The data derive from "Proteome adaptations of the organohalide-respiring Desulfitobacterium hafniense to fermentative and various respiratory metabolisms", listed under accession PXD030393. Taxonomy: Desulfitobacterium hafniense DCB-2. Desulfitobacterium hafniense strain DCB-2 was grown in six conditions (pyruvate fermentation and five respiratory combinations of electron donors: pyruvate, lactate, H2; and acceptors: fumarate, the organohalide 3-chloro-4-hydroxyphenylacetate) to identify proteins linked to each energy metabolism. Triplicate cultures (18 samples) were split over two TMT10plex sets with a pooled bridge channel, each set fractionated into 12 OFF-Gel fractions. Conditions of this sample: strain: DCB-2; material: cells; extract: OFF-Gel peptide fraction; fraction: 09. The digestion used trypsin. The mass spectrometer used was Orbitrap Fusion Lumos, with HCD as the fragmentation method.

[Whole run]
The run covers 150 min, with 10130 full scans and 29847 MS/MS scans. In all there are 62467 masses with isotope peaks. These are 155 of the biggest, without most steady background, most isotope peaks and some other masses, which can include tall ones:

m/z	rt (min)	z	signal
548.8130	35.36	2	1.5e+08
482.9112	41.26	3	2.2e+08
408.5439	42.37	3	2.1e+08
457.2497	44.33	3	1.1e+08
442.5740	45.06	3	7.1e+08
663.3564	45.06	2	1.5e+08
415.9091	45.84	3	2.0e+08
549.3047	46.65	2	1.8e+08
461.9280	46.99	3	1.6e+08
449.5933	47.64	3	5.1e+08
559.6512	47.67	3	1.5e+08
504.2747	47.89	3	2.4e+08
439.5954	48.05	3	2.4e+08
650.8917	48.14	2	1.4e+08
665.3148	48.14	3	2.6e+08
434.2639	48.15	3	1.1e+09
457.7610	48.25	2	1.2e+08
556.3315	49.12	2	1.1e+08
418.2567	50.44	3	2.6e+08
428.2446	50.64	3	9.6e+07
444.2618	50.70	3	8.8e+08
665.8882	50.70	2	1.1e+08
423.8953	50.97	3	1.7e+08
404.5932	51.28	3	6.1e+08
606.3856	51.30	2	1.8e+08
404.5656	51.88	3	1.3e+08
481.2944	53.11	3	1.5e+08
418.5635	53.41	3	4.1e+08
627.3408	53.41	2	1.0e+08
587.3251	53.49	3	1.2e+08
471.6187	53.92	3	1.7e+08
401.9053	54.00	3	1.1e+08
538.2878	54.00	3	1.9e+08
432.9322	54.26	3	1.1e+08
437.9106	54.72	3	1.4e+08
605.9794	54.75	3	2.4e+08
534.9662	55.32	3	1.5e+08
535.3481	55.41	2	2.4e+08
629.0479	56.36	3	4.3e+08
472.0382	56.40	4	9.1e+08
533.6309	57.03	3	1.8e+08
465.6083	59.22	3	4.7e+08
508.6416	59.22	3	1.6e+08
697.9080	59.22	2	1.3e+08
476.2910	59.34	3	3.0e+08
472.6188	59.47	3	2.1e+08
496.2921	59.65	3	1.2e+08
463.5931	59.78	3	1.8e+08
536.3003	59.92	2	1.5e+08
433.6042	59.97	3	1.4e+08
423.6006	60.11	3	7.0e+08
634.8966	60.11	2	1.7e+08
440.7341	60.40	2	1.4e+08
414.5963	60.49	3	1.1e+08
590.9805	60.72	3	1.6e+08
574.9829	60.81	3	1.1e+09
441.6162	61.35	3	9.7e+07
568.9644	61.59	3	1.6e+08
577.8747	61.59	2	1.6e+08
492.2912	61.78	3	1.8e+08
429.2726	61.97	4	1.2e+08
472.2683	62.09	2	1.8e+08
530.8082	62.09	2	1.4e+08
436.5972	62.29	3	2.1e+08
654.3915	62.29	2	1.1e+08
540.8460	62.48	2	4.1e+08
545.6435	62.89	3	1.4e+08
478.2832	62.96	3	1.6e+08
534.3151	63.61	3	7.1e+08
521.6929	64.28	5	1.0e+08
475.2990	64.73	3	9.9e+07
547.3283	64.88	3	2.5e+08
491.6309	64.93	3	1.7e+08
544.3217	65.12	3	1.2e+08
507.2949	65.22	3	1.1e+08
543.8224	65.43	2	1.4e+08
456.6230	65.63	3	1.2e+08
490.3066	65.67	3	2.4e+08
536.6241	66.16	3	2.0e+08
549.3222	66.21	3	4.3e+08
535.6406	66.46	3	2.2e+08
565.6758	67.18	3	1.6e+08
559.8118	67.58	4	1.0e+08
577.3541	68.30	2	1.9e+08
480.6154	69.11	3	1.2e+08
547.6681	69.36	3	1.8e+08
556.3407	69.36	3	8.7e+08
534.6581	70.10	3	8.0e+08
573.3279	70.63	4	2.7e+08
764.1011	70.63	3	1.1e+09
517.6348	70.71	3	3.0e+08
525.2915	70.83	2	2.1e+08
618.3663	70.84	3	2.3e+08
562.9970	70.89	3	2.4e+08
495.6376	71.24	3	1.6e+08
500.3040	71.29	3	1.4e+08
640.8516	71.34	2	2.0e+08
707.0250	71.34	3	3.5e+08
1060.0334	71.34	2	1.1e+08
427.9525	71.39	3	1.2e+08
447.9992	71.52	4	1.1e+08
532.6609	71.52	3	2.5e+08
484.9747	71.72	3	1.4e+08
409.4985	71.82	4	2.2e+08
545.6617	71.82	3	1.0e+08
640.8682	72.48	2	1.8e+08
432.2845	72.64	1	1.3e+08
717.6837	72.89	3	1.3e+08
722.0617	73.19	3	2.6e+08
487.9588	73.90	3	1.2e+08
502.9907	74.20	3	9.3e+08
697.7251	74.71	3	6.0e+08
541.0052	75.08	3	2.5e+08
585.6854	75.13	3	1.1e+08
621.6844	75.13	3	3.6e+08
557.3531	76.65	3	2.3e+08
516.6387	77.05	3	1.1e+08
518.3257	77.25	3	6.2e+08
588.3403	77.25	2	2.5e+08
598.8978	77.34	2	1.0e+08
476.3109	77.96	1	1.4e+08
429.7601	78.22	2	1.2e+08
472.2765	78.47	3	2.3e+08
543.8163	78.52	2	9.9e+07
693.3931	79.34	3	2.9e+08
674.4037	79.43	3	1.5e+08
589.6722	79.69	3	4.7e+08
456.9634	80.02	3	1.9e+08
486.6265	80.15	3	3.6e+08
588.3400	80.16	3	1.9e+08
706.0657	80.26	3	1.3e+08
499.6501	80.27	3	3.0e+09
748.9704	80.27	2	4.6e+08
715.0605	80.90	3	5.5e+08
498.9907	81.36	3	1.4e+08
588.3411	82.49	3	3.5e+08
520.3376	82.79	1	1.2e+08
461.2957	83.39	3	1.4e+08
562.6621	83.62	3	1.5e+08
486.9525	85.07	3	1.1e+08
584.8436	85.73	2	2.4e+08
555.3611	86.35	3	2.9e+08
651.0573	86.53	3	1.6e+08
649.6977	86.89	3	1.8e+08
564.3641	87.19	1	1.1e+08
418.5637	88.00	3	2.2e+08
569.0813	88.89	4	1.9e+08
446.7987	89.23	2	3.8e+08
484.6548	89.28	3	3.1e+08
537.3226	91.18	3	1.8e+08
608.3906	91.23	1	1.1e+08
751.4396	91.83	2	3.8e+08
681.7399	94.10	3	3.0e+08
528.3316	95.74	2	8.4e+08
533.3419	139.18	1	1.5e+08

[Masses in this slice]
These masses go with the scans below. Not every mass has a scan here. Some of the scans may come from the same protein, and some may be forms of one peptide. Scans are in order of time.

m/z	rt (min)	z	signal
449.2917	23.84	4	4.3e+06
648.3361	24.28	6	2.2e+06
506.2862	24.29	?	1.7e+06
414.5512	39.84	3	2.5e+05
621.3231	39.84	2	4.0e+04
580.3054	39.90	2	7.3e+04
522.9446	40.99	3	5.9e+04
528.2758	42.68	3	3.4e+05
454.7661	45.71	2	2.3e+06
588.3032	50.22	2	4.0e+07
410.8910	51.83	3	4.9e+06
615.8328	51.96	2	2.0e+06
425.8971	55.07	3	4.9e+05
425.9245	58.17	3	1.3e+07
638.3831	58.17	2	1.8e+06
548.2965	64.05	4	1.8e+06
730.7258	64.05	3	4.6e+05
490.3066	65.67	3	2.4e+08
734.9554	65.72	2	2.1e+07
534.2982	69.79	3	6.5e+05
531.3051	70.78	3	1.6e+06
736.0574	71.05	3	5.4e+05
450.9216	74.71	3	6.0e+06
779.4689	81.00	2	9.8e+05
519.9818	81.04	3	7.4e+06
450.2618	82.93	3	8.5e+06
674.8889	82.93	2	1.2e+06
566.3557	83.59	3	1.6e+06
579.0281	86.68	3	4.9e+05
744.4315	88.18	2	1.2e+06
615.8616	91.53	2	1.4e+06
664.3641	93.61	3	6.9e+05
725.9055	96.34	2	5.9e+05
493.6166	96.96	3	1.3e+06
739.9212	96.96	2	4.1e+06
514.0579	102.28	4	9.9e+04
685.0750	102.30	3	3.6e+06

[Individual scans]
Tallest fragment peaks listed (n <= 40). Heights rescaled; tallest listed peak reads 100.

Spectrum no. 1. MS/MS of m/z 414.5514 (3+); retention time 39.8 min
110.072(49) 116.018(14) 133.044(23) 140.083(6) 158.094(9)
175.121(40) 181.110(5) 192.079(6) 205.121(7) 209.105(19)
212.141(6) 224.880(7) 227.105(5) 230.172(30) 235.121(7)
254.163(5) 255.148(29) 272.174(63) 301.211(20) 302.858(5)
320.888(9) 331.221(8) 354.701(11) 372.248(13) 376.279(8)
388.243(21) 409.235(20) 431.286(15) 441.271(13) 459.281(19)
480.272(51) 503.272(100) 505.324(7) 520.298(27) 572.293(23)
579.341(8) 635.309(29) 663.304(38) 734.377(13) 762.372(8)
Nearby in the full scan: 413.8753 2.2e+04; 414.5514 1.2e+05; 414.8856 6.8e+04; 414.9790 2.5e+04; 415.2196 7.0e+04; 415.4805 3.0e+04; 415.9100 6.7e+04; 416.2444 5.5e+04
Identified fragments: 110.072 is immonium H, 133.044 is immonium C(cam), 158.094 is y_1-NH3, 175.121 is y_1, 181.110 is int. AH-CO, 205.121 is y_3(2+), 209.105 is int. AH, 230.172 is tag ion, 235.121 is int. HP, 254.163 is y_2-H2O, 255.148 is y_2-NH3, 272.174 is y_2, 331.221 is b_1, 388.243 is b_2, 409.235 is y_3, 480.272 is y_4, 503.272 is b_3, 579.341 is y_5, 635.309 is a_4, 663.304 is b_4, 734.377 is a_5, 762.372 is b_5
Candidate: (+229.16)-TGDC(+57.02)VAHPR
Chance of being right: 99%

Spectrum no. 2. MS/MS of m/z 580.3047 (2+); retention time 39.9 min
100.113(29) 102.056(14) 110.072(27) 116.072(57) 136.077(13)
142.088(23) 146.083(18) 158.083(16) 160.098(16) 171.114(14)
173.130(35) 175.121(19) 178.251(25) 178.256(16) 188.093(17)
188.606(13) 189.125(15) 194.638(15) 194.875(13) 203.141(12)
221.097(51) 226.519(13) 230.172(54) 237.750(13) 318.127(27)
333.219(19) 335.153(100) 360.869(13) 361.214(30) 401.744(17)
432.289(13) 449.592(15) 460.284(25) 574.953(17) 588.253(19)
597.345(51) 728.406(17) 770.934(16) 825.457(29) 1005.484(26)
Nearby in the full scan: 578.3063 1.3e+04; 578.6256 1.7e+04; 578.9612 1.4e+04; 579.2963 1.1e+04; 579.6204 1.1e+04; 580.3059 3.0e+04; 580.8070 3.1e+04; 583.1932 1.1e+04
Identified fragments: 110.072 is immonium H, 175.121 is y_1, 230.172 is tag ion, 318.127 is y_2-NH3, 333.219 is a_1, 335.153 is y_2, 361.214 is b_1, 432.289 is a_2, 460.284 is b_2, 597.345 is b_3, 825.457 is b_5
Candidate: (+229.16)-MVHIDC(+57.02)R
Chance of being right: 95%

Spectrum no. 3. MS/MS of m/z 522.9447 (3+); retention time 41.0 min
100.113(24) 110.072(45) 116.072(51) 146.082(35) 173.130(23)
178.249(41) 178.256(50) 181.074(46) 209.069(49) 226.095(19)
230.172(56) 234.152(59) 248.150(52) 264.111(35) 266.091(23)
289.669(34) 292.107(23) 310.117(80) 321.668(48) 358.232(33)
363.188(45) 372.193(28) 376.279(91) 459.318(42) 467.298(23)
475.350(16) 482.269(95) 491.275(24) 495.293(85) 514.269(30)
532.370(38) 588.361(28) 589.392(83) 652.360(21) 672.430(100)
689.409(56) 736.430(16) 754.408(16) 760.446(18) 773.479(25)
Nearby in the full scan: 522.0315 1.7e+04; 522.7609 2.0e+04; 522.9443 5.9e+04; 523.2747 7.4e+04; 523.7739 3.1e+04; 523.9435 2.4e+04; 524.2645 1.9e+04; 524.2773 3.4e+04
Identified fragments: 110.072 is immonium H, 230.172 is tag ion, 248.150 is b_3(2+), 321.668 is b_4(2+), 358.232 is b_2, 363.188 is b_5-H2O(2+), 372.193 is b_5(2+), 376.279 is y_1, 459.318 is y_2-CH4SO, 467.298 is a_3, 495.293 is b_3, 588.361 is y_3-CH4SO, 652.360 is y_3, 689.409 is y_4-CH4SO, 760.446 is y_5-CH4SO
Candidate: (+229.16)-AGHM(+15.99)TATEM(+15.99)K(+229.16)
Chance of being right: 60%

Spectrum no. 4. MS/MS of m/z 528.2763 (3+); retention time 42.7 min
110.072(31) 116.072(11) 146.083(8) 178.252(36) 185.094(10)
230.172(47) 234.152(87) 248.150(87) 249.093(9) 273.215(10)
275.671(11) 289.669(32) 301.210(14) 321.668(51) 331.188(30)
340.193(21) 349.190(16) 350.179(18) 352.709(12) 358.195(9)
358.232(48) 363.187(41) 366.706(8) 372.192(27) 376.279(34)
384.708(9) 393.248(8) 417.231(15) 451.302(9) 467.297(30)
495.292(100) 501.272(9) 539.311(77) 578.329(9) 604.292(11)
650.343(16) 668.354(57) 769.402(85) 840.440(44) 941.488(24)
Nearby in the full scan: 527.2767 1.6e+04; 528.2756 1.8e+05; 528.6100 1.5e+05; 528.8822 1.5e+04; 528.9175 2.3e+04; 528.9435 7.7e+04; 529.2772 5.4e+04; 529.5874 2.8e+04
Identified fragments: 110.072 is immonium H, 230.172 is tag ion, 248.150 is b_3(2+), 249.093 is int. M(+15.99)T, 273.215 is a_1, 301.210 is b_1, 321.668 is b_4(2+), 358.232 is b_2, 363.187 is b_5-H2O(2+), 372.192 is b_5(2+), 376.279 is y_1, 467.297 is a_3, 495.292 is b_3, 539.311 is y_2, 578.329 is b_4-CH4SO, 604.292 is y_8-H2O(2+), 650.343 is y_3-H2O, 668.354 is y_3, 769.402 is y_4, 840.440 is y_5, 941.488 is y_6
Candidate: (+229.16)-AGHM(+15.99)TATEM(+31.99)K(+229.16)
Chance of being right: 90%

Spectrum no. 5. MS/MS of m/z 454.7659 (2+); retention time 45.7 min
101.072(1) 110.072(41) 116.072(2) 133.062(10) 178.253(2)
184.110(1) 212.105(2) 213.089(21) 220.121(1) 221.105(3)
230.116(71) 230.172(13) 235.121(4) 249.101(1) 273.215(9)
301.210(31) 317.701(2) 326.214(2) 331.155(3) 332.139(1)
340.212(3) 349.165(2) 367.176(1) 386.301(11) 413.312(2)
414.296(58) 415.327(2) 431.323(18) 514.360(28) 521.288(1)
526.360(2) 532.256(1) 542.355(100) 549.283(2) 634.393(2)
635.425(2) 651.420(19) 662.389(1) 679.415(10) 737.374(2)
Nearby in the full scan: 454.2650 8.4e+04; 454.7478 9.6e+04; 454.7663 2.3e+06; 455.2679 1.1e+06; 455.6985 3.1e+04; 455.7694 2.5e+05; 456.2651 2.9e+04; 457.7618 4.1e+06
Identified fragments: no ion series assigned
Candidate: no peptide assigned

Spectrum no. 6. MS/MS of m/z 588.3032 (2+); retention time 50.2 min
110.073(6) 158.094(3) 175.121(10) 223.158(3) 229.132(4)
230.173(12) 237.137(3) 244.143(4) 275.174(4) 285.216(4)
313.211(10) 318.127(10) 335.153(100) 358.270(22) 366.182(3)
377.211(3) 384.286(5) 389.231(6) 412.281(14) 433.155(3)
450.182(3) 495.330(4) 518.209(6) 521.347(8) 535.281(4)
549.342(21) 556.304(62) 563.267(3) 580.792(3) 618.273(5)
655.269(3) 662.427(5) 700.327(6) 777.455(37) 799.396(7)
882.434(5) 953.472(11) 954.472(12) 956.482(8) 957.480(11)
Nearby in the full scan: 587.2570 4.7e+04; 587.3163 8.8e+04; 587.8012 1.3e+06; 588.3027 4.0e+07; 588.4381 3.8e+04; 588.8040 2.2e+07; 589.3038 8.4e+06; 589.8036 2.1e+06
Compared with scan 2, the neutral mass is about 16.00 Da heavier. The peaks in common include that scan's y_1 and y_2. Moved by the same mass: that scan's b_1 to 377.211.
Identified fragments: 110.073 is immonium H, 158.094 is y_1-NH3, 175.121 is y_1, 230.173 is tag ion, 318.127 is y_2-NH3, 335.153 is y_2, 366.182 is int. HID, 377.211 is b_1, 412.281 is b_2-CH4SO, 433.155 is y_3-NH3, 450.182 is y_3, 549.342 is b_3-CH4SO, 556.304 is p-CH4SO(2+), 563.267 is y_4, 662.427 is b_4-CH4SO, 700.327 is y_5, 777.455 is b_5-CH4SO, 799.396 is y_6
Candidate: (+229.16)-M(+15.99)VHIDC(+57.02)R
Chance of being right: 99%

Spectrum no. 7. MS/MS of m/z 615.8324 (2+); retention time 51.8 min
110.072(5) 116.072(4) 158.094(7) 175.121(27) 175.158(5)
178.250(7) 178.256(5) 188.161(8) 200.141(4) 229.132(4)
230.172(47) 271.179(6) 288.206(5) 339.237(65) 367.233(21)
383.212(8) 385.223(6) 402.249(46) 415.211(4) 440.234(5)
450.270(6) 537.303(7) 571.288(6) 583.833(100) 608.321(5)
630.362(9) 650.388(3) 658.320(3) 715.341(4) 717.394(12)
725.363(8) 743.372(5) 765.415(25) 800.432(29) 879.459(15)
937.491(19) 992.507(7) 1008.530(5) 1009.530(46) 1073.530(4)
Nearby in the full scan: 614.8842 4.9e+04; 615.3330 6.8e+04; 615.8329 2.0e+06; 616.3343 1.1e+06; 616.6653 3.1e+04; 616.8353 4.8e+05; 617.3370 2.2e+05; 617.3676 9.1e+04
Identified fragments: 110.072 is immonium H, 158.094 is y_1-NH3, 175.121 is y_1, 230.172 is tag ion, 271.179 is y_2-NH3, 288.206 is y_2, 339.237 is a_1, 367.233 is b_1, 385.223 is y_3-NH3, 402.249 is y_3, 415.211 is b_5(2+), 450.270 is b_2-CH4SO, 537.303 is b_3-CH4SO, 583.833 is p-CH4SO(2+), 630.362 is y_5, 650.388 is b_4-CH4SO, 717.394 is y_6, 765.415 is b_5-CH4SO, 800.432 is y_7-CH4SO, 879.459 is b_6-CH4SO
Candidate: (+229.16)-HM(+15.99)SLDNLR
Chance of being right: 99%

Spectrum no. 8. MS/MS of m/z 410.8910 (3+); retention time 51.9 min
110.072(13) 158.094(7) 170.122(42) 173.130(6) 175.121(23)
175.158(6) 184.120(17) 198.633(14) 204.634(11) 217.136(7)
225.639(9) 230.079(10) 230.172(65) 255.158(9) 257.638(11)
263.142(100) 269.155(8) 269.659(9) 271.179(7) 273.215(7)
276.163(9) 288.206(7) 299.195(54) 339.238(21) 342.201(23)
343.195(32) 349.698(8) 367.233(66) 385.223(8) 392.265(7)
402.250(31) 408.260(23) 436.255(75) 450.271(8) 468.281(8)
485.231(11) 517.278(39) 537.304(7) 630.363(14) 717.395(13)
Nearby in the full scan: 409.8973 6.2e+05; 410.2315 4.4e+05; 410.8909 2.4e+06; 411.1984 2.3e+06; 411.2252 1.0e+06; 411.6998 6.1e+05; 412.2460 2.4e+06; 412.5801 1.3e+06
The same neutral mass as scan 7, at another charge and at about the same time. Shared peaks include that scan's b_1, y_1, y_2, y_3, y_5 and y_6.
Identified fragments: 110.072 is immonium H, 158.094 is y_1-NH3, 175.121 is y_1, 184.120 is b_1(2+), 230.172 is tag ion, 257.638 is b_2(2+), 271.179 is y_2-NH3, 288.206 is y_2, 339.238 is a_1, 367.233 is b_1, 385.223 is y_3-NH3, 402.250 is y_3, 450.271 is b_2-CH4SO, 517.278 is y_4, 537.304 is b_3-CH4SO, 630.363 is y_5, 717.395 is y_6
Candidate: (+229.16)-HM(+15.99)SLDNLR
Chance of being right: 99%

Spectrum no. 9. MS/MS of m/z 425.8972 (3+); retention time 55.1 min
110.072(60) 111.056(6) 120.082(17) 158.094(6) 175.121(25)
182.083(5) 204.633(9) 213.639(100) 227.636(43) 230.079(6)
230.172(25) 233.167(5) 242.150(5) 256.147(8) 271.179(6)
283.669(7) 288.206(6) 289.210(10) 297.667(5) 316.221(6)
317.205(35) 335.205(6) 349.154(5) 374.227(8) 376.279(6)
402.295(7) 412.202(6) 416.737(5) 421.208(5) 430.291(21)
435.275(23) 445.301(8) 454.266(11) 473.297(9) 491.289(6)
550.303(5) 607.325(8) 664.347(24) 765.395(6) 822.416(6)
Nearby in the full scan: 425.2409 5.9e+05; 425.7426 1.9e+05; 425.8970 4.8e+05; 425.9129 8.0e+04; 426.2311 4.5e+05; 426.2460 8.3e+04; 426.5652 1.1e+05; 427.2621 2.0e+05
Identified fragments: 110.072 is immonium H, 120.082 is immonium F, 158.094 is y_1-NH3, 175.121 is y_1, 227.636 is b_2(2+), 230.172 is tag ion, 271.179 is y_2-NH3, 288.206 is y_2, 349.154 is int. NSF, 412.202 is b_6-H2O(2+), 421.208 is b_6(2+), 435.275 is y_3, 454.266 is b_2, 822.416 is y_7
Candidate: (+229.16)-HSADNSFLR
Chance of being right: 95%

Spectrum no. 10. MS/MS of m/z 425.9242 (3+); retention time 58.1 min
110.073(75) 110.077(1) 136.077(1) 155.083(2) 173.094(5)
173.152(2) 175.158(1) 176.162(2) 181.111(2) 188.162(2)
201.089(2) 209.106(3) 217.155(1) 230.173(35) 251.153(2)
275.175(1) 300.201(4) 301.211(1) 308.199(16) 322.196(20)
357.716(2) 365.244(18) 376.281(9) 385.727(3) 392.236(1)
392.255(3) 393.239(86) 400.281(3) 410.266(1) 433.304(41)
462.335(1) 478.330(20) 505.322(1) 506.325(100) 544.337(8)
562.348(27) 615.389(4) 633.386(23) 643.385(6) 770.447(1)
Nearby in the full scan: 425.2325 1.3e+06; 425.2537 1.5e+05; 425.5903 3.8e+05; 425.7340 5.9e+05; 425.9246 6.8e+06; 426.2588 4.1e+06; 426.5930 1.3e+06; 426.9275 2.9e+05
Identified fragments: 110.073 is immonium H, 136.077 is immonium Y, 173.094 is int. AE-CO, 181.111 is int. HA-CO, 201.089 is int. AE, 209.106 is int. HA, 217.155 is y_2(2+), 230.173 is tag ion, 251.153 is int. LH, 322.196 is b_3(2+), 357.716 is b_4(2+), 365.244 is a_1, 376.281 is y_1, 385.727 is y_5(2+), 393.239 is b_1, 433.304 is y_2, 478.330 is a_2, 506.325 is b_2, 544.337 is y_3-H2O, 562.348 is y_3, 615.389 is a_3, 633.386 is y_4, 643.385 is b_3, 770.447 is y_5
Candidate: (+229.16)-YLHAEGK(+229.16)
Chance of being right: 99%

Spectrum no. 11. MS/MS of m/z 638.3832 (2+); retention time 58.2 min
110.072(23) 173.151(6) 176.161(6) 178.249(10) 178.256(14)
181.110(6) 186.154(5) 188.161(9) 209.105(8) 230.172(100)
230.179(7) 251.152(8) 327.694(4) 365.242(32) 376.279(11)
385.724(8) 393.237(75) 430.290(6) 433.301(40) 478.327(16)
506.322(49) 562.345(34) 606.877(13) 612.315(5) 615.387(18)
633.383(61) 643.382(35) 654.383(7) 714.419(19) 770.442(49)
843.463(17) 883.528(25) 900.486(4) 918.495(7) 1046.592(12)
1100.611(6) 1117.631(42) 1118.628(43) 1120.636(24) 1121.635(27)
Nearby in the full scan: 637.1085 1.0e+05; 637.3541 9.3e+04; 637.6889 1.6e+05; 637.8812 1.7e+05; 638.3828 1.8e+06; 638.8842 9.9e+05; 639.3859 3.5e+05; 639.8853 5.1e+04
The same neutral mass as scan 10, at another charge and at about the same time. Recurring here: that scan's b_2, b_3, y_1, y_2, y_3, y_4, y_5 and y_5(2+).
Identified fragments: 110.072 is immonium H, 181.110 is int. HA-CO, 209.105 is int. HA, 230.172 is tag ion, 251.152 is int. LH, 365.242 is a_1, 376.279 is y_1, 385.724 is y_5(2+), 393.237 is b_1, 433.301 is y_2, 478.327 is a_2, 506.322 is b_2, 562.345 is y_3, 615.387 is a_3, 633.383 is y_4, 643.382 is b_3, 714.419 is b_4, 770.442 is y_5, 843.463 is b_5, 883.528 is y_6, 900.486 is b_6
Candidate: (+229.16)-YLHAEGK(+229.16)
Chance of being right: 99%

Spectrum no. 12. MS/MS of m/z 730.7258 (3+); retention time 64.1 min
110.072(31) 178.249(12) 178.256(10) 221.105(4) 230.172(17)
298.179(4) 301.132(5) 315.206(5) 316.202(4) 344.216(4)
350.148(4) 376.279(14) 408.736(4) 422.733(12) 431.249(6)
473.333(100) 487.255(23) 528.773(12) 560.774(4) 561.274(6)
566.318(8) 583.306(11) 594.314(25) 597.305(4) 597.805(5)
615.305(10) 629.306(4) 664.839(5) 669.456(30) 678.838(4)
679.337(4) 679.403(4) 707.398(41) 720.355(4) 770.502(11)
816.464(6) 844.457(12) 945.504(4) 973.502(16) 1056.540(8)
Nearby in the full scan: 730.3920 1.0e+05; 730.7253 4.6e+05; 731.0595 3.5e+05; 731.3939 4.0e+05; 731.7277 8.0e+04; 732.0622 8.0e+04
Identified fragments: 110.072 is immonium H, 230.172 is tag ion, 298.179 is int. TPV, 301.132 is int. HY, 344.216 is b_1, 376.279 is y_1, 422.733 is b_5(2+), 431.249 is b_2, 473.333 is y_2, 487.255 is b_6(2+), 560.774 is b_7(2+), 561.274 is b_7(2+)+i, 566.318 is a_3, 594.314 is b_3, 629.306 is b_8(2+), 669.456 is y_4, 679.403 is a_4, 707.398 is b_4, 770.502 is y_5, 816.464 is a_5, 844.457 is b_5, 945.504 is a_6, 973.502 is b_6, 1056.540 is b_7-CH4SO
Candidate: (+229.16)-NSYIHEM(+15.99)HYTPVPK(+229.16)
Chance of being right: 99%

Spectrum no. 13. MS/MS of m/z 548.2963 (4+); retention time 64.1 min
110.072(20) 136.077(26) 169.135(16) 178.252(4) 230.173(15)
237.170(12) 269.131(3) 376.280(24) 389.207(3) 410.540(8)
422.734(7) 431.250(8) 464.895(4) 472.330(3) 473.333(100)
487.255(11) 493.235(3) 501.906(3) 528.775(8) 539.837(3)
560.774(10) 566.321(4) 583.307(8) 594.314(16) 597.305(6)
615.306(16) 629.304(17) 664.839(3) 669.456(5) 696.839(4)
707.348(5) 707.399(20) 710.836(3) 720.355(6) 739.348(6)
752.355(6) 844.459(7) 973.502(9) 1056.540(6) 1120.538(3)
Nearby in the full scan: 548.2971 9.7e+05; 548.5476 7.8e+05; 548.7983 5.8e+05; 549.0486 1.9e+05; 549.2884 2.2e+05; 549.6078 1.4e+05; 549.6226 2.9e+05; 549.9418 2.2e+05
The same neutral mass as scan 12, at another charge and at about the same time. The peaks in common include that scan's b_5(2+), b_6, b_6(2+), b_7(2+), b_8(2+), y_1, y_2 and y_4.
Identified fragments: 110.072 is immonium H, 136.077 is immonium Y, 230.173 is tag ion, 237.170 is y_2(2+), 376.280 is y_1, 422.734 is b_5(2+), 431.250 is b_2, 473.333 is y_2, 487.255 is b_6(2+), 560.774 is b_7(2+), 566.321 is a_3, 594.314 is b_3, 629.304 is b_8(2+), 669.456 is y_4, 707.399 is b_4, 710.836 is b_9(2+), 752.355 is b_10-H2O(2+), 844.459 is b_5, 973.502 is b_6, 1056.540 is b_7-CH4SO, 1120.538 is b_7
Candidate: (+229.16)-NSYIHEM(+15.99)HYTPVPK(+229.16)
Chance of being right: 99%

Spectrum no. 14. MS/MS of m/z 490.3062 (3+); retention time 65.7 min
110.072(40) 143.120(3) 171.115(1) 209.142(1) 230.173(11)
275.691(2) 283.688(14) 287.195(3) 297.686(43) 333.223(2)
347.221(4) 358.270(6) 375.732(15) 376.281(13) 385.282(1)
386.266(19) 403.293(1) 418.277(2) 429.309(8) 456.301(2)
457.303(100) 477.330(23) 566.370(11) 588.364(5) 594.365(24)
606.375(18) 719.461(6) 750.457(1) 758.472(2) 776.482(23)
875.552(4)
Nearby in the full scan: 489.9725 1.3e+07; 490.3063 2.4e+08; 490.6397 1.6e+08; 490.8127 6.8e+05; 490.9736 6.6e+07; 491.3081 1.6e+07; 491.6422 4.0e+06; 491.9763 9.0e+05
Identified fragments: 110.072 is immonium H, 143.120 is int. VA-CO, 171.115 is int. VA, 230.173 is tag ion, 287.195 is b_1, 297.686 is b_4(2+), 347.221 is b_5(2+), 358.270 is a_2, 375.732 is b_6(2+), 376.281 is y_1, 386.266 is b_2, 429.309 is a_3, 457.303 is b_3, 477.330 is y_2, 566.370 is a_4, 588.364 is y_3-H2O, 594.365 is b_4, 606.375 is y_3, 719.461 is y_4, 750.457 is b_6, 758.472 is y_5-H2O, 776.482 is y_5, 875.552 is y_6
Candidate: (+229.16)-GVAHVGLETK(+229.16)
Chance of being right: 99%

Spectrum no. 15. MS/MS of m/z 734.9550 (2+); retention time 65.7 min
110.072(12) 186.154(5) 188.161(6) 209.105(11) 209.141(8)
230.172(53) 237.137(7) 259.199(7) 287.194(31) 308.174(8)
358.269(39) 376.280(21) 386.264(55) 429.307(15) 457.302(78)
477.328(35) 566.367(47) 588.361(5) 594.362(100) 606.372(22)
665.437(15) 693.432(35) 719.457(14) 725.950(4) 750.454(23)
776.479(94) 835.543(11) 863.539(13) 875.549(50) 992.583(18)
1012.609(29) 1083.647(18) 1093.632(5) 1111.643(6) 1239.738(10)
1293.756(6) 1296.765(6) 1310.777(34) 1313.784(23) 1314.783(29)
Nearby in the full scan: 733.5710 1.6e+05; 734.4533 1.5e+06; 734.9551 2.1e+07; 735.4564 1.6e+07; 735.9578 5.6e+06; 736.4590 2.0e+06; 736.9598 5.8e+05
Same neutral mass as scan 14, in a different charge state and at about the same time. Shared peaks include that scan's b_4, b_6, y_1, y_2, y_3, y_4, y_5 and y_6.
Identified fragments: 110.072 is immonium H, 209.105 is int. AH, 209.141 is int. HV-CO, 230.172 is tag ion, 237.137 is int. HV, 259.199 is a_1, 287.194 is b_1, 308.174 is int. VAH, 358.269 is a_2, 376.280 is y_1, 386.264 is b_2, 429.307 is a_3, 457.302 is b_3, 477.328 is y_2, 566.367 is a_4, 588.361 is y_3-H2O, 594.362 is b_4, 606.372 is y_3, 665.437 is a_5, 693.432 is b_5, 719.457 is y_4, 725.950 is p-H2O(2+), 750.454 is b_6, 776.479 is y_5, 835.543 is a_7, 863.539 is b_7, 875.549 is y_6, 992.583 is b_8, 1012.609 is y_7, 1083.647 is y_8, 1093.632 is b_9
Candidate: (+229.16)-GVAHVGLETK(+229.16)
Chance of being right: 99%

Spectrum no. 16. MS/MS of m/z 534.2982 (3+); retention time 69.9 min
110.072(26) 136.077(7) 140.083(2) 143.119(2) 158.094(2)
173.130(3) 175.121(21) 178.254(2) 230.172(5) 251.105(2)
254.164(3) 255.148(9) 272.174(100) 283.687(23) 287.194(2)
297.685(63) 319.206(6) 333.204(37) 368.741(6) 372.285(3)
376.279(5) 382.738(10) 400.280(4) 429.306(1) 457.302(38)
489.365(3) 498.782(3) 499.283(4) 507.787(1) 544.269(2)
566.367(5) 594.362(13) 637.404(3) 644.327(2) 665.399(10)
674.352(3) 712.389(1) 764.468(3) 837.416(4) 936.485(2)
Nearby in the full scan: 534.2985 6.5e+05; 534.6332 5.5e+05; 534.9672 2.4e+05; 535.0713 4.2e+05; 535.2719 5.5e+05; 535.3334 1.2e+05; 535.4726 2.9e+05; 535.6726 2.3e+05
Identified fragments: 110.072 is immonium H, 136.077 is immonium Y, 158.094 is y_1-NH3, 175.121 is y_1, 230.172 is tag ion, 251.105 is int. YS, 254.164 is y_2-H2O, 255.148 is y_2-NH3, 272.174 is y_2, 287.194 is b_1, 297.685 is b_4(2+), 333.204 is b_5(2+), 372.285 is a_2, 382.738 is b_6(2+), 400.280 is b_2, 429.306 is a_3, 457.302 is b_3, 498.782 is b_8-H2O(2+), 499.283 is b_8-H2O(2+)+i, 507.787 is b_8(2+), 566.367 is a_4, 594.362 is b_4, 637.404 is a_5, 665.399 is b_5, 674.352 is y_6, 764.468 is b_6, 837.416 is y_7, 936.485 is y_8
Candidate: (+229.16)-GIGHAVYSISDPR
Chance of being right: 99%

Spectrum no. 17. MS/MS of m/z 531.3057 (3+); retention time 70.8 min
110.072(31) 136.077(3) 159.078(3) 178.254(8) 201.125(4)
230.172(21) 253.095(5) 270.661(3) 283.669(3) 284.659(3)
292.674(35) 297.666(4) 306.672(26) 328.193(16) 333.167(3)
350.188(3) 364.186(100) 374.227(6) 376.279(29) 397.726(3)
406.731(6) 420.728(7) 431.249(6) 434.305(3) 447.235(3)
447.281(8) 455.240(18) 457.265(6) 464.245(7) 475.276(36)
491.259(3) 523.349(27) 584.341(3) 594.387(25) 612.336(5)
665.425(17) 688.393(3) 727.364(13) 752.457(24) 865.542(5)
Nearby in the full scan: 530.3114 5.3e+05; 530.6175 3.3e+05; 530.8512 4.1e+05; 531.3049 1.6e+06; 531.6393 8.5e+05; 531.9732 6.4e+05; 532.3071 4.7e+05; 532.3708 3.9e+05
Identified fragments: 110.072 is immonium H, 159.078 is int. GT, 201.125 is int. LS, 230.172 is tag ion, 253.095 is int. HD, 297.666 is b_4-H2O(2+), 306.672 is b_4(2+), 364.186 is b_5(2+), 374.227 is b_2, 376.279 is y_1, 420.728 is b_6(2+), 447.281 is a_3, 455.240 is b_7-H2O(2+), 457.265 is b_3-H2O, 464.245 is b_7(2+), 475.276 is b_3, 523.349 is y_2, 584.341 is a_4, 594.387 is y_3, 612.336 is b_4, 665.425 is y_4, 727.364 is b_5, 752.457 is y_5, 865.542 is y_6
Candidate: (+229.16)-SGTHDLSAAFK(+229.16)
Chance of being right: 99%

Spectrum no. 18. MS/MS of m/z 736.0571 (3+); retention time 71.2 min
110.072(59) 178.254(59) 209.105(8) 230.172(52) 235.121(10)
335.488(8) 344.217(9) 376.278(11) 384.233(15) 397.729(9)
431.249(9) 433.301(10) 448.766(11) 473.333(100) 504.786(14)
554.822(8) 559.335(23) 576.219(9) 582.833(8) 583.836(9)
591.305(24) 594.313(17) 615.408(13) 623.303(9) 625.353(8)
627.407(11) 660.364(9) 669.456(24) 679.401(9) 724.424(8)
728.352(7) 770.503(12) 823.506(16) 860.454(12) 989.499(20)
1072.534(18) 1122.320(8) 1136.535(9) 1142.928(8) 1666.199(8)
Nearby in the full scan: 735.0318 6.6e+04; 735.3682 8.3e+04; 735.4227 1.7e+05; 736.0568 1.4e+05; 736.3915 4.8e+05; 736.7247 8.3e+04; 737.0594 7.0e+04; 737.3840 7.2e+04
Against scan 13, this peptide measures about 15.99 Da heavier. The peaks in common include that scan's b_2, b_3, y_1, y_2 and y_4. Shifted by that mass: scan 13's b_5 to 860.454, b_6 to 989.499, b_7 to 1136.535.
Identified fragments: 110.072 is immonium H, 230.172 is tag ion, 344.217 is b_1, 376.278 is y_1, 431.249 is b_2, 473.333 is y_2, 594.313 is b_3, 669.456 is y_4, 770.503 is y_5, 860.454 is b_5, 989.499 is b_6, 1072.534 is b_7-CH4SO, 1136.535 is b_7
Candidate: (+229.16)-NSYIH(+15.99)EM(+15.99)HYTPVPK(+229.16)
Chance of being right: 70%

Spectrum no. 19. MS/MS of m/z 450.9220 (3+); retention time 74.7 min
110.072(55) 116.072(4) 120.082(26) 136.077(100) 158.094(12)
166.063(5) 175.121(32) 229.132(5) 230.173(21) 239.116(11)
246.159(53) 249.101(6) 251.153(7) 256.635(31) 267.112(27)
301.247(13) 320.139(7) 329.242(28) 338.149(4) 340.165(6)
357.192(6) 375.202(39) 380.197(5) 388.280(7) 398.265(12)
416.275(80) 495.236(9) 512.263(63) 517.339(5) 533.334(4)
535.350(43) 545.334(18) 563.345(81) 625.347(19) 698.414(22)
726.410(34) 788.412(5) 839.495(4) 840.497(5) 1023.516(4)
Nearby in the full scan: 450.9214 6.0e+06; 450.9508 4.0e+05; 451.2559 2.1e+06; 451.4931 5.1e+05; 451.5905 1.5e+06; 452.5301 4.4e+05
Identified fragments: 110.072 is immonium H, 120.082 is immonium F, 136.077 is immonium Y, 158.094 is y_1-NH3, 175.121 is y_1, 229.132 is y_2-NH3, 230.173 is tag ion, 239.116 is int. HE-CO, 246.159 is y_2, 249.101 is int. HE-H2O, 251.153 is int. IH, 256.635 is y_4(2+), 267.112 is int. HE, 301.247 is a_1, 320.139 is int. HEA-H2O, 329.242 is b_1, 338.149 is int. HEA, 357.192 is y_3-H2O, 375.202 is y_3, 380.197 is int. IHE, 388.280 is a_2, 398.265 is b_2-H2O, 416.275 is b_2, 495.236 is y_4-NH3, 512.263 is y_4, 535.350 is a_3, 545.334 is b_3-H2O, 563.345 is b_3, 625.347 is y_5, 698.414 is a_4, 726.410 is b_4, 788.412 is y_6, 839.495 is b_5
Candidate: (+229.16)-VSFYIHEAR
Chance of being right: 99%

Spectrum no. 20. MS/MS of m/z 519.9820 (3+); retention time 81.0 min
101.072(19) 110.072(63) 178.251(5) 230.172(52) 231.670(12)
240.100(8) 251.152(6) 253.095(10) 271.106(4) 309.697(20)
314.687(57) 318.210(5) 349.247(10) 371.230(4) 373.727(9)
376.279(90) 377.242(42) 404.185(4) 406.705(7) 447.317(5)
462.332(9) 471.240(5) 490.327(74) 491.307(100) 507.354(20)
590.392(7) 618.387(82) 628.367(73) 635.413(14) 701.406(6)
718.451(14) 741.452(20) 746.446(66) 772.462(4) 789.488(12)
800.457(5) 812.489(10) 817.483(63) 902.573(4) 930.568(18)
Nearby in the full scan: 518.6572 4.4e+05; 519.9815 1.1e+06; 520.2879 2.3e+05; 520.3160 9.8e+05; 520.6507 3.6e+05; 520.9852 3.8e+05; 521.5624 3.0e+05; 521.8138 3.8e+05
Identified fragments: 101.072 is immonium Q, 110.072 is immonium H, 230.172 is tag ion, 251.152 is int. LH, 253.095 is int. HD, 314.687 is y_3(2+), 349.247 is a_1, 371.230 is y_4(2+), 376.279 is y_1, 377.242 is b_1, 462.332 is a_2, 490.327 is b_2, 491.307 is y_2, 590.392 is a_3, 618.387 is b_3, 628.367 is y_3, 718.451 is a_4, 741.452 is y_4, 746.446 is b_4, 789.488 is a_5, 800.457 is b_5-NH3, 812.489 is y_5, 817.483 is b_5, 902.573 is a_6, 930.568 is b_6
Candidate: (+229.16)-FIQQALHDK(+229.16)
Chance of being right: 99%

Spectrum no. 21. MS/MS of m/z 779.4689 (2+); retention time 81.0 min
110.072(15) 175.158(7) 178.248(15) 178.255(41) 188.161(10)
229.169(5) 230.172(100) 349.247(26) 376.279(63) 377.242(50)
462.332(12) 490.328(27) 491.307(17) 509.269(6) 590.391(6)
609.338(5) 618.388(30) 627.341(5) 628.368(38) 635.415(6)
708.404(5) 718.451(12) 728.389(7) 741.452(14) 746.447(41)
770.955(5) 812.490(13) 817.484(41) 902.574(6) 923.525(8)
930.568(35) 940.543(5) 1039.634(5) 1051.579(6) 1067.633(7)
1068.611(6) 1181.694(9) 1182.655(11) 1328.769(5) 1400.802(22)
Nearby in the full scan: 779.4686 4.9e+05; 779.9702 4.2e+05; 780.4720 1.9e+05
The same neutral mass as scan 20, in a different charge state and at about the same time. The peaks in common include that scan's b_4, b_5, b_6, y_1, y_2, y_3, y_4 and y_5.
Identified fragments: 110.072 is immonium H, 230.172 is tag ion, 349.247 is a_1, 376.279 is y_1, 377.242 is b_1, 462.332 is a_2, 490.328 is b_2, 491.307 is y_2, 590.391 is a_3, 618.388 is b_3, 628.368 is y_3, 718.451 is a_4, 741.452 is y_4, 746.447 is b_4, 770.955 is p-NH3(2+), 812.490 is y_5, 817.484 is b_5, 902.574 is a_6, 923.525 is y_6-NH3, 930.568 is b_6, 940.543 is y_6, 1039.634 is a_7, 1051.579 is y_7-NH3, 1067.633 is b_7, 1068.611 is y_7, 1181.694 is y_8, 1182.655 is b_8
Candidate: (+229.16)-FIQQALHDK(+229.16)
Chance of being right: 99%

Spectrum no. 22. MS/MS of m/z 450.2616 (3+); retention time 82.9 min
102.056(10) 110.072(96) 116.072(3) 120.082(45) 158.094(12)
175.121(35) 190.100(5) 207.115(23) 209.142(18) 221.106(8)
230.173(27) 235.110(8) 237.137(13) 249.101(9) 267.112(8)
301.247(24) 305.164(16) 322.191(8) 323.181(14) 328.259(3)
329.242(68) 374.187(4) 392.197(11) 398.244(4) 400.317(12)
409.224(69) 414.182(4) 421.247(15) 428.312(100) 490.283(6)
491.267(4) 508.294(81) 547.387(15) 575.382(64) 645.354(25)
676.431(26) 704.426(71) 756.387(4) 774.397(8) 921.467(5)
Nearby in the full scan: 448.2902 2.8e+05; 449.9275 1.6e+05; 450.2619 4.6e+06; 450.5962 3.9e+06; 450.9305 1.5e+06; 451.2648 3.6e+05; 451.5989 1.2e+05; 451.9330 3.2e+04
Identified fragments: 102.056 is immonium E, 110.072 is immonium H, 120.082 is immonium F, 158.094 is y_1-NH3, 175.121 is y_1, 207.115 is int. SF-CO, 209.142 is int. HV-CO, 230.173 is tag ion, 235.110 is int. SF, 237.137 is int. HV, 249.101 is int. EH-H2O, 267.112 is int. EH, 301.247 is a_1, 305.164 is y_2-NH3, 322.191 is y_2, 323.181 is y_5(2+), 329.242 is b_1, 392.197 is y_3-NH3, 400.317 is a_2, 409.224 is y_3, 414.182 is int. FEH, 421.247 is b_5(2+), 428.312 is b_2, 490.283 is y_4-H2O, 491.267 is y_4-NH3, 508.294 is y_4, 547.387 is a_3, 575.382 is b_3, 645.354 is y_5, 676.431 is a_4, 704.426 is b_4, 756.387 is y_6-H2O, 774.397 is y_6, 921.467 is y_7
Candidate: (+229.16)-VVFEHVSFR
Chance of being right: 99%

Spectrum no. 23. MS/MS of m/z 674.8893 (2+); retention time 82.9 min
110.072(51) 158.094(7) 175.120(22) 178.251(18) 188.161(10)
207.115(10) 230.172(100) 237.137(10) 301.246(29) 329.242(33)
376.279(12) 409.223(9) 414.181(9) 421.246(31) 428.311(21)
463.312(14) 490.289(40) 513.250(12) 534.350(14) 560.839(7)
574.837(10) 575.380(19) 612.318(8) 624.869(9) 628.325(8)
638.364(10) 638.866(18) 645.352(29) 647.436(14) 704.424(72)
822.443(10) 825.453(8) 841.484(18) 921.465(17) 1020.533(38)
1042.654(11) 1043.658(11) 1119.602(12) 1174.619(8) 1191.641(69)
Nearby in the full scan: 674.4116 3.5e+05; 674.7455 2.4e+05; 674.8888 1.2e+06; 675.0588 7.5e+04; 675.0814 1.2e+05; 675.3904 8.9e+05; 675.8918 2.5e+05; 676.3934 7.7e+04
Same neutral mass as scan 22, in a different charge state and at about the same time. Recurring here: that scan's b_2, b_3, b_4, b_5(2+), y_1, y_3, y_5 and y_7.
Identified fragments: 110.072 is immonium H, 158.094 is y_1-NH3, 175.120 is y_1, 230.172 is tag ion, 237.137 is int. HV, 301.246 is a_1, 329.242 is b_1, 409.223 is y_3, 414.181 is int. FEH, 421.246 is b_5(2+), 428.311 is b_2, 513.250 is int. VFEH, 575.380 is b_3, 628.325 is y_5-NH3, 645.352 is y_5, 704.424 is b_4, 841.484 is b_5, 921.465 is y_7, 1020.533 is y_8
Candidate: (+229.16)-VVFEHVSFR
Chance of being right: 99%

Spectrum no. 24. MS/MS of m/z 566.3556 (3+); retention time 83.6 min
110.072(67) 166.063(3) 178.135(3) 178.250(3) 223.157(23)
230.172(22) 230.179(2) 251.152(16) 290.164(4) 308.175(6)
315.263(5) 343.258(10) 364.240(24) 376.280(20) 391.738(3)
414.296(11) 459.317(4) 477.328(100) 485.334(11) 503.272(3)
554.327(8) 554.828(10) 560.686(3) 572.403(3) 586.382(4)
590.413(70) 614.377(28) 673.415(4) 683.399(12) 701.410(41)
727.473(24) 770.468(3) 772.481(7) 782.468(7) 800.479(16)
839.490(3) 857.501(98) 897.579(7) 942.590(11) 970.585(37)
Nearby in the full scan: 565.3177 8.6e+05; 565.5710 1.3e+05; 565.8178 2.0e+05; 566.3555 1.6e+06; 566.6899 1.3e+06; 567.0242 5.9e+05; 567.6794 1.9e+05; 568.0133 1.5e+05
Identified fragments: 110.072 is immonium H, 223.157 is int. IH-CO, 230.172 is tag ion, 251.152 is int. IH, 308.175 is int. GIH, 315.263 is a_1, 343.258 is b_1, 364.240 is y_4(2+), 376.280 is y_1, 414.296 is b_2, 459.317 is y_2-H2O, 477.328 is y_2, 485.334 is b_3, 554.327 is b_9(2+), 554.828 is b_9(2+)+i, 572.403 is y_3-H2O, 586.382 is a_4, 590.413 is y_3, 614.377 is b_4, 673.415 is a_5, 683.399 is b_5-H2O, 701.410 is b_5, 727.473 is y_4, 772.481 is a_6, 782.468 is b_6-H2O, 800.479 is b_6, 839.490 is b_7-H2O, 857.501 is b_7, 897.579 is y_6, 942.590 is a_8, 970.585 is b_8
Candidate: (+229.16)-IAAESVGIHITK(+229.16)
Chance of being right: 99%

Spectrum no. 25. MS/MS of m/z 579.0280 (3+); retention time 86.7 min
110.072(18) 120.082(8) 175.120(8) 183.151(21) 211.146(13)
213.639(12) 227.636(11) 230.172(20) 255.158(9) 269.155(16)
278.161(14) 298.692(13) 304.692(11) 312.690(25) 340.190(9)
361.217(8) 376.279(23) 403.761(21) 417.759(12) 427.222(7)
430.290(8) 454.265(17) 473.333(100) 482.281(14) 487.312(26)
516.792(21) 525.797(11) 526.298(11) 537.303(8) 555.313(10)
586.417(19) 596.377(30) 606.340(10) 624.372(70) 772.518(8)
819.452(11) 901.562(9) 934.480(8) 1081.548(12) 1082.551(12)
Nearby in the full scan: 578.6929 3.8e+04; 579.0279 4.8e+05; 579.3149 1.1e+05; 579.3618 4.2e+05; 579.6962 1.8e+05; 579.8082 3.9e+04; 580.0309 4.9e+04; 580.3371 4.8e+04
Identified fragments: 110.072 is immonium H, 183.151 is int. PL-CO, 211.146 is int. PL, 230.172 is tag ion, 312.690 is b_4(2+), 340.190 is int. PLE, 361.217 is b_5(2+), 376.279 is y_1, 417.759 is b_6(2+), 427.222 is int. PLES, 430.290 is b_2, 473.333 is y_2, 482.281 is b_7(2+), 487.312 is b_3, 516.792 is b_8-H2O(2+), 525.797 is b_8(2+), 526.298 is b_8(2+)+i, 586.417 is y_3, 596.377 is a_4, 624.372 is b_4, 772.518 is y_5, 901.562 is y_6
Candidate: (+229.16)-LSGHPLESVLPK(+229.16)
Chance of being right: 99%

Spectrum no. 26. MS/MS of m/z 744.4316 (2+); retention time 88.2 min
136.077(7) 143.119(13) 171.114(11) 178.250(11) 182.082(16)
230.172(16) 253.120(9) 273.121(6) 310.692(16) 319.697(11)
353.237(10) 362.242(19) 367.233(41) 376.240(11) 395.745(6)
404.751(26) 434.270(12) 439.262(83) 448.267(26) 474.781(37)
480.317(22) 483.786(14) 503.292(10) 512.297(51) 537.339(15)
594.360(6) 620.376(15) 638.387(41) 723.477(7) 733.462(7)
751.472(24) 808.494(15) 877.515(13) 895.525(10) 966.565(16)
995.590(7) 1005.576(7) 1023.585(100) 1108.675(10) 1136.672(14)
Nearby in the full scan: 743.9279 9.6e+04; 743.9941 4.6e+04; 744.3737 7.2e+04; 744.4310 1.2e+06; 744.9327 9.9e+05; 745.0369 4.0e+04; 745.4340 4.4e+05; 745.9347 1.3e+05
Identified fragments: 136.077 is immonium Y, 143.119 is int. IG-CO, 171.114 is int. IG, 182.082 is y_1, 230.172 is tag ion, 253.120 is y_2, 273.121 is int. GSAG, 367.233 is b_1, 395.745 is b_6-H2O(2+), 404.751 is b_6(2+), 439.262 is b_7-H2O(2+), 448.267 is b_7(2+), 474.781 is b_8-H2O(2+), 480.317 is b_2, 483.786 is b_8(2+), 503.292 is b_9-H2O(2+), 512.297 is b_9(2+), 537.339 is b_3, 620.376 is b_4-H2O, 638.387 is b_4, 723.477 is a_5, 733.462 is b_5-H2O, 751.472 is b_5, 808.494 is b_6, 877.515 is b_7-H2O, 895.525 is b_7, 966.565 is b_8, 995.590 is a_9, 1005.576 is b_9-H2O, 1023.585 is b_9, 1108.675 is a_10, 1136.672 is b_10
Candidate: (+229.16)-HIGTIGSAGIVAY
Chance of being right: 99%

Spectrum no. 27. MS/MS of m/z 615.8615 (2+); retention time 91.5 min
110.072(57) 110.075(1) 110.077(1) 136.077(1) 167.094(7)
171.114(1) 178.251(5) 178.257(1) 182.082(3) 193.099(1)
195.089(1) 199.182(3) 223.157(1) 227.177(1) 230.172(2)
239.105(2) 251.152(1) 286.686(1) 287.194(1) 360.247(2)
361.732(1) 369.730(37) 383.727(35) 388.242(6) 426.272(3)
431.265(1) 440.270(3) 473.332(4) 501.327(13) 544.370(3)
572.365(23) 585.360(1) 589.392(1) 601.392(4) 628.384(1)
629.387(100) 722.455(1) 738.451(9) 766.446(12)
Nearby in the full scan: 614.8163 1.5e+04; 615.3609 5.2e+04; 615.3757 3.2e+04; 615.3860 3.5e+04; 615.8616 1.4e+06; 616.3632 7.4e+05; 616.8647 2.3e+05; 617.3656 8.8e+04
Identified fragments: 110.072 is immonium H, 136.077 is immonium Y, 167.094 is int. GH-CO, 171.114 is int. LG, 182.082 is y_1, 195.089 is int. GH, 199.182 is int. LL-CO, 223.157 is int. HL-CO, 227.177 is int. LL, 230.172 is tag ion, 239.105 is y_2, 251.152 is int. HL, 287.194 is b_1, 360.247 is a_2, 383.727 is b_6(2+), 388.242 is b_2, 431.265 is b_7-H2O(2+), 440.270 is b_7(2+), 473.332 is a_3, 501.327 is b_3, 544.370 is a_4, 572.365 is b_4, 601.392 is a_5, 629.387 is b_5, 738.451 is a_6, 766.446 is b_6
Candidate: (+229.16)-GTLAGHLLGY
Chance of being right: 99%

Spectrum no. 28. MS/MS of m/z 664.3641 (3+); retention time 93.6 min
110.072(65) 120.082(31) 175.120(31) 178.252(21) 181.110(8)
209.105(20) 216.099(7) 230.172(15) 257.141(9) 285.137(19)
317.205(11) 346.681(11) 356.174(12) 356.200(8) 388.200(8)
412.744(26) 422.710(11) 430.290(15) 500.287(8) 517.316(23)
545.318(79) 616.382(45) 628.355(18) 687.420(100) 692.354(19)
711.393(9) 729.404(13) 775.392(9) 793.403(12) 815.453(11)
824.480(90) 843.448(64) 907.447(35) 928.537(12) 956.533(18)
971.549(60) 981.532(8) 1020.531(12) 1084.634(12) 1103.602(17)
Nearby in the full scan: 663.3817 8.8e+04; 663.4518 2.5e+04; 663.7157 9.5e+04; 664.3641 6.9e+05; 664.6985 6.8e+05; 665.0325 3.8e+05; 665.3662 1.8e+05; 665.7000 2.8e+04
Identified fragments: 110.072 is immonium H, 120.082 is immonium F, 175.120 is y_1, 181.110 is int. HA-CO, 209.105 is int. HA, 216.099 is int. TN, 230.172 is tag ion, 257.141 is int. FH-CO, 285.137 is int. FH, 317.205 is b_1, 356.174 is int. FHA, 412.744 is y_7(2+), 430.290 is b_2, 500.287 is y_4-NH3, 517.316 is y_4, 545.318 is b_3, 616.382 is y_5, 628.355 is b_4-CH4SO, 687.420 is y_6, 692.354 is b_4, 729.404 is b_5-CH4SO, 775.392 is b_5-H2O, 793.403 is b_5, 824.480 is y_7, 843.448 is b_6-CH4SO, 907.447 is b_6, 956.533 is b_7-CH4SO, 971.549 is y_8, 1020.531 is b_7, 1084.634 is y_9, 1103.602 is b_8-CH4SO
Candidate: (+229.16)-SLDM(+15.99)TNIFHAVQTIR
Chance of being right: 99%

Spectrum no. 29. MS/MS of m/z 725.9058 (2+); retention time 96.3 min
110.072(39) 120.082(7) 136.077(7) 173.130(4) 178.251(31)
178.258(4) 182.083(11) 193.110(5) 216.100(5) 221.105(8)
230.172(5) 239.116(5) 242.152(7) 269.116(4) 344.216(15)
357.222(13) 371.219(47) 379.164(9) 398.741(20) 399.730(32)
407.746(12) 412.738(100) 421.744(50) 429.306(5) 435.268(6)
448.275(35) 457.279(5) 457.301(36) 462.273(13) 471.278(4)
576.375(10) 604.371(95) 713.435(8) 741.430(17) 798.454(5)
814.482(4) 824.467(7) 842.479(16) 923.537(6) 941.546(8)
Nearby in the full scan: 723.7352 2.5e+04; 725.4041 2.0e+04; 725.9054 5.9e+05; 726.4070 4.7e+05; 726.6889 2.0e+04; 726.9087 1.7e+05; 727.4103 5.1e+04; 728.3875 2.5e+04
Identified fragments: 110.072 is immonium H, 120.082 is immonium F, 136.077 is immonium Y, 182.083 is y_1, 216.100 is int. QS, 221.105 is int. HT-H2O, 230.172 is tag ion, 239.116 is int. HT, 242.152 is int. IQ, 269.116 is y_2, 344.216 is b_1, 379.164 is y_3-H2O, 412.738 is b_5-H2O(2+), 421.744 is b_5(2+), 429.306 is a_2, 457.301 is b_2, 462.273 is b_6-H2O(2+), 471.278 is b_6(2+), 576.375 is a_3, 604.371 is b_3, 713.435 is a_4, 741.430 is b_4, 814.482 is a_5, 824.467 is b_5-H2O, 842.479 is b_5, 923.537 is b_6-H2O, 941.546 is b_6
Candidate: (+229.16)-NLFHTVIQSY
Chance of being right: 99%

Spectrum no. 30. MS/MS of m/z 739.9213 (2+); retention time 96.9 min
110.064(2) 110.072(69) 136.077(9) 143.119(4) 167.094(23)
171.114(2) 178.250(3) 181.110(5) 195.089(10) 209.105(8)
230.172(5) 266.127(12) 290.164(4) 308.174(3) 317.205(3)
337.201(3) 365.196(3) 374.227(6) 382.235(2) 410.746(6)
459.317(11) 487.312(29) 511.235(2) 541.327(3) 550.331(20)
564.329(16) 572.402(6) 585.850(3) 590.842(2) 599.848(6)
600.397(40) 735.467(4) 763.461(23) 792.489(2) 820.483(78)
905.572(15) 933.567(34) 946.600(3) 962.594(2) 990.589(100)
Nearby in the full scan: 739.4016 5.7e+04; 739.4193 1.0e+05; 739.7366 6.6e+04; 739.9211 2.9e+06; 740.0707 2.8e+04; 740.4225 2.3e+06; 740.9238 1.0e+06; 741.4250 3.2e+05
Identified fragments: 110.072 is immonium H, 136.077 is immonium Y, 143.119 is int. GL-CO, 167.094 is int. GH-CO, 171.114 is int. GL, 181.110 is int. HA-CO, 195.089 is int. GH, 209.105 is int. HA, 230.172 is tag ion, 266.127 is int. GHA, 308.174 is int. IGH, 317.205 is b_1, 365.196 is int. GIGH, 374.227 is b_2, 459.317 is a_3, 487.312 is b_3, 564.329 is b_9(2+), 572.402 is a_4, 590.842 is b_10-H2O(2+), 599.848 is b_10(2+), 600.397 is b_4, 735.467 is a_5, 763.461 is b_5, 792.489 is a_6, 820.483 is b_6, 905.572 is a_7, 933.567 is b_7, 962.594 is a_8, 990.589 is b_8
Candidate: (+229.16)-SGLIYGIGHAVY
Chance of being right: 99%

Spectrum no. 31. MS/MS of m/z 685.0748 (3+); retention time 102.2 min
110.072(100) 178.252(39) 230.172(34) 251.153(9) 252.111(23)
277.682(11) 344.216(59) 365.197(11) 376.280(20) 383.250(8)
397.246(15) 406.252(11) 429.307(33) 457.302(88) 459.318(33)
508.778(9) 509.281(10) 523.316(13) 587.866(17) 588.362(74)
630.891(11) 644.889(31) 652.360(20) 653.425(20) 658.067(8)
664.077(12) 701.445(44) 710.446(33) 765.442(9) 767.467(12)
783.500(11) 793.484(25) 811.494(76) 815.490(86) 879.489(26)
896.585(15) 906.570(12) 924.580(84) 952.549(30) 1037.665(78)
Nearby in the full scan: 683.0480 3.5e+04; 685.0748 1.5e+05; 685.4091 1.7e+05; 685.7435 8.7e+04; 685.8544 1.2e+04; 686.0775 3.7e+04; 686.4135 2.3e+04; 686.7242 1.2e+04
Identified fragments: 110.072 is immonium H, 230.172 is tag ion, 251.153 is int. LH, 252.111 is int. HN, 344.216 is b_1, 365.197 is int. LHN, 376.280 is y_1, 429.307 is a_2, 457.302 is b_2, 459.318 is y_2-CH4SO, 508.778 is y_6(2+), 509.281 is y_6(2+)+i, 523.316 is y_2, 587.866 is b_9(2+), 588.362 is y_3-CH4SO, 644.889 is b_10(2+), 652.360 is y_3, 653.425 is b_4, 701.445 is y_4-CH4SO, 710.446 is b_5, 765.442 is y_4, 783.500 is a_6, 793.484 is b_6-H2O, 811.494 is b_6, 815.490 is y_5-CH4SO, 879.489 is y_5, 896.585 is a_7, 906.570 is b_7-H2O, 924.580 is b_7, 952.549 is y_6-CH4SO, 1037.665 is b_8
Candidate: (+229.16)-NIPVGTLLHNIEM(+15.99)K(+229.16)
Chance of being right: 99%

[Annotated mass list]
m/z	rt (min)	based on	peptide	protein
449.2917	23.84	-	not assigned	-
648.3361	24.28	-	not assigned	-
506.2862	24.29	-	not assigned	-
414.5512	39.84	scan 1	(+229.16)-TGDC(+57.02)VAHPR	Reductive dehalogenase (B8FVY9)
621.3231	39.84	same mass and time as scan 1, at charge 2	(+229.16)-TGDC(+57.02)VAHPR	Reductive dehalogenase (B8FVY9)
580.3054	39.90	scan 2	(+229.16)-MVHIDC(+57.02)R	rplB
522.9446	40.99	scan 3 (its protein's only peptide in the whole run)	(+229.16)-AGHM(+15.99)TATEM(+15.99)K(+229.16) (uncertain)	speH, if the peptide is right (rests on one peptide)
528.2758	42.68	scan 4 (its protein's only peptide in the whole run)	(+229.16)-AGHM(+15.99)TATEM(+31.99)K(+229.16)	speH (rests on one peptide)
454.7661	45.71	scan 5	not assigned	-
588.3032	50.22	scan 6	(+229.16)-M(+15.99)VHIDC(+57.02)R	rplB
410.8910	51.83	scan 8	(+229.16)-HM(+15.99)SLDNLR	ABC transporter related (B8G1N5)
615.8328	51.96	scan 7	(+229.16)-HM(+15.99)SLDNLR	ABC transporter related (B8G1N5)
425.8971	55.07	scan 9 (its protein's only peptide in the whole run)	(+229.16)-HSADNSFLR	Uncharacterized protein (Q24VD9) (rests on one peptide)
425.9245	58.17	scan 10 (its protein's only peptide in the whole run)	(+229.16)-YLHAEGK(+229.16)	FHA domain containing protein (B8FS77) (rests on one peptide)
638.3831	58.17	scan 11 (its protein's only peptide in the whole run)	(+229.16)-YLHAEGK(+229.16)	FHA domain containing protein (B8FS77) (rests on one peptide)
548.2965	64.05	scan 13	(+229.16)-NSYIHEM(+15.99)HYTPVPK(+229.16)	Reductive dehalogenase (B8FVY9)
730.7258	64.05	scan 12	(+229.16)-NSYIHEM(+15.99)HYTPVPK(+229.16)	Reductive dehalogenase (B8FVY9)
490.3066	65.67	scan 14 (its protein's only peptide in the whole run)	(+229.16)-GVAHVGLETK(+229.16)	ribH (rests on one peptide)
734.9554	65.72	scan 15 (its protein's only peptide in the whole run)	(+229.16)-GVAHVGLETK(+229.16)	ribH (rests on one peptide)
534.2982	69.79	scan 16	(+229.16)-GIGHAVYSISDPR	Citrate synthase (B8FY79)
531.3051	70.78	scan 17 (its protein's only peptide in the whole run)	(+229.16)-SGTHDLSAAFK(+229.16)	Diguanylate cyclase (B8FU20) (rests on one peptide)
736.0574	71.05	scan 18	(+229.16)-NSYIH(+15.99)EM(+15.99)HYTPVPK(+229.16) (uncertain)	Reductive dehalogenase (B8FVY9), if the peptide is right
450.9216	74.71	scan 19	(+229.16)-VSFYIHEAR	DNA polymerase III subunit alpha (B8FTK4)
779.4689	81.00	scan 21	(+229.16)-FIQQALHDK(+229.16)	ABC transporter related (B8G1N5)
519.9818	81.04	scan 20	(+229.16)-FIQQALHDK(+229.16)	ABC transporter related (B8G1N5)
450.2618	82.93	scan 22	(+229.16)-VVFEHVSFR	ABC transporter related (B8G1N5)
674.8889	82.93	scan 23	(+229.16)-VVFEHVSFR	ABC transporter related (B8G1N5)
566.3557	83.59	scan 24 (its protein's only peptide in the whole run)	(+229.16)-IAAESVGIHITK(+229.16)	Inner-membrane translocator (B8G0I2) (rests on one peptide)
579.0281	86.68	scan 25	(+229.16)-LSGHPLESVLPK(+229.16)	DNA polymerase III subunit alpha (B8FTK4)
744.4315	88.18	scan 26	(+229.16)-HIGTIGSAGIVAY	ABC transporter related (B8G1N5)
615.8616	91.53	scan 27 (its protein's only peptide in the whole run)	(+229.16)-GTLAGHLLGY	Penicillin-binding protein 2 (B8FVF1) (rests on one peptide)
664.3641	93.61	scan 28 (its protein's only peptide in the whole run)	(+229.16)-SLDM(+15.99)TNIFHAVQTIR	Uncharacterized protein (B8FV09) (rests on one peptide)
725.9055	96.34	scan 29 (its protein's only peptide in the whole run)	(+229.16)-NLFHTVIQSY	Diguanylate cyclase (B8FUY7) (rests on one peptide)
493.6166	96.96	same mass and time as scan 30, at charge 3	(+229.16)-SGLIYGIGHAVY	Citrate synthase (B8FY79)
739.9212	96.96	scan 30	(+229.16)-SGLIYGIGHAVY	Citrate synthase (B8FY79)
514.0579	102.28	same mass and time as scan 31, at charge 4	(+229.16)-NIPVGTLLHNIEM(+15.99)K(+229.16)	rplB
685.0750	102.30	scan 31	(+229.16)-NIPVGTLLHNIEM(+15.99)K(+229.16)	rplB

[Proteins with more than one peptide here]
- Scans 1, 12 and 13: 2 peptides of Reductive dehalogenase (Dhaf_0711, B8FVY9). These scans cover residues 74-87 and 331-339 of its 488 residues. Scan 18 may belong here too.
- Scans 2, 6 and 31: 2 peptides of Large ribosomal subunit protein uL2 (rplB, B8G1W9). These scans cover residues 134-147 and 183-189 of its 276 residues.
- Scans 7, 8, 20, 21, 22, 23 and 26: 4 peptides of ABC transporter related (Dhaf_0341, B8G1N5). These scans cover residues 41-53, 347-355, 414-421 and 522-530 of its 592 residues.
- Scans 16 and 30: 2 peptides of Citrate synthase (Dhaf_0903, B8FY79). These scans cover residues 325-342 of its 455 residues.
- Scans 19 and 25: 2 peptides of DNA polymerase III subunit alpha (Dhaf_2410, B8FTK4). These scans cover residues 792-800 and 951-962 of its 1190 residues.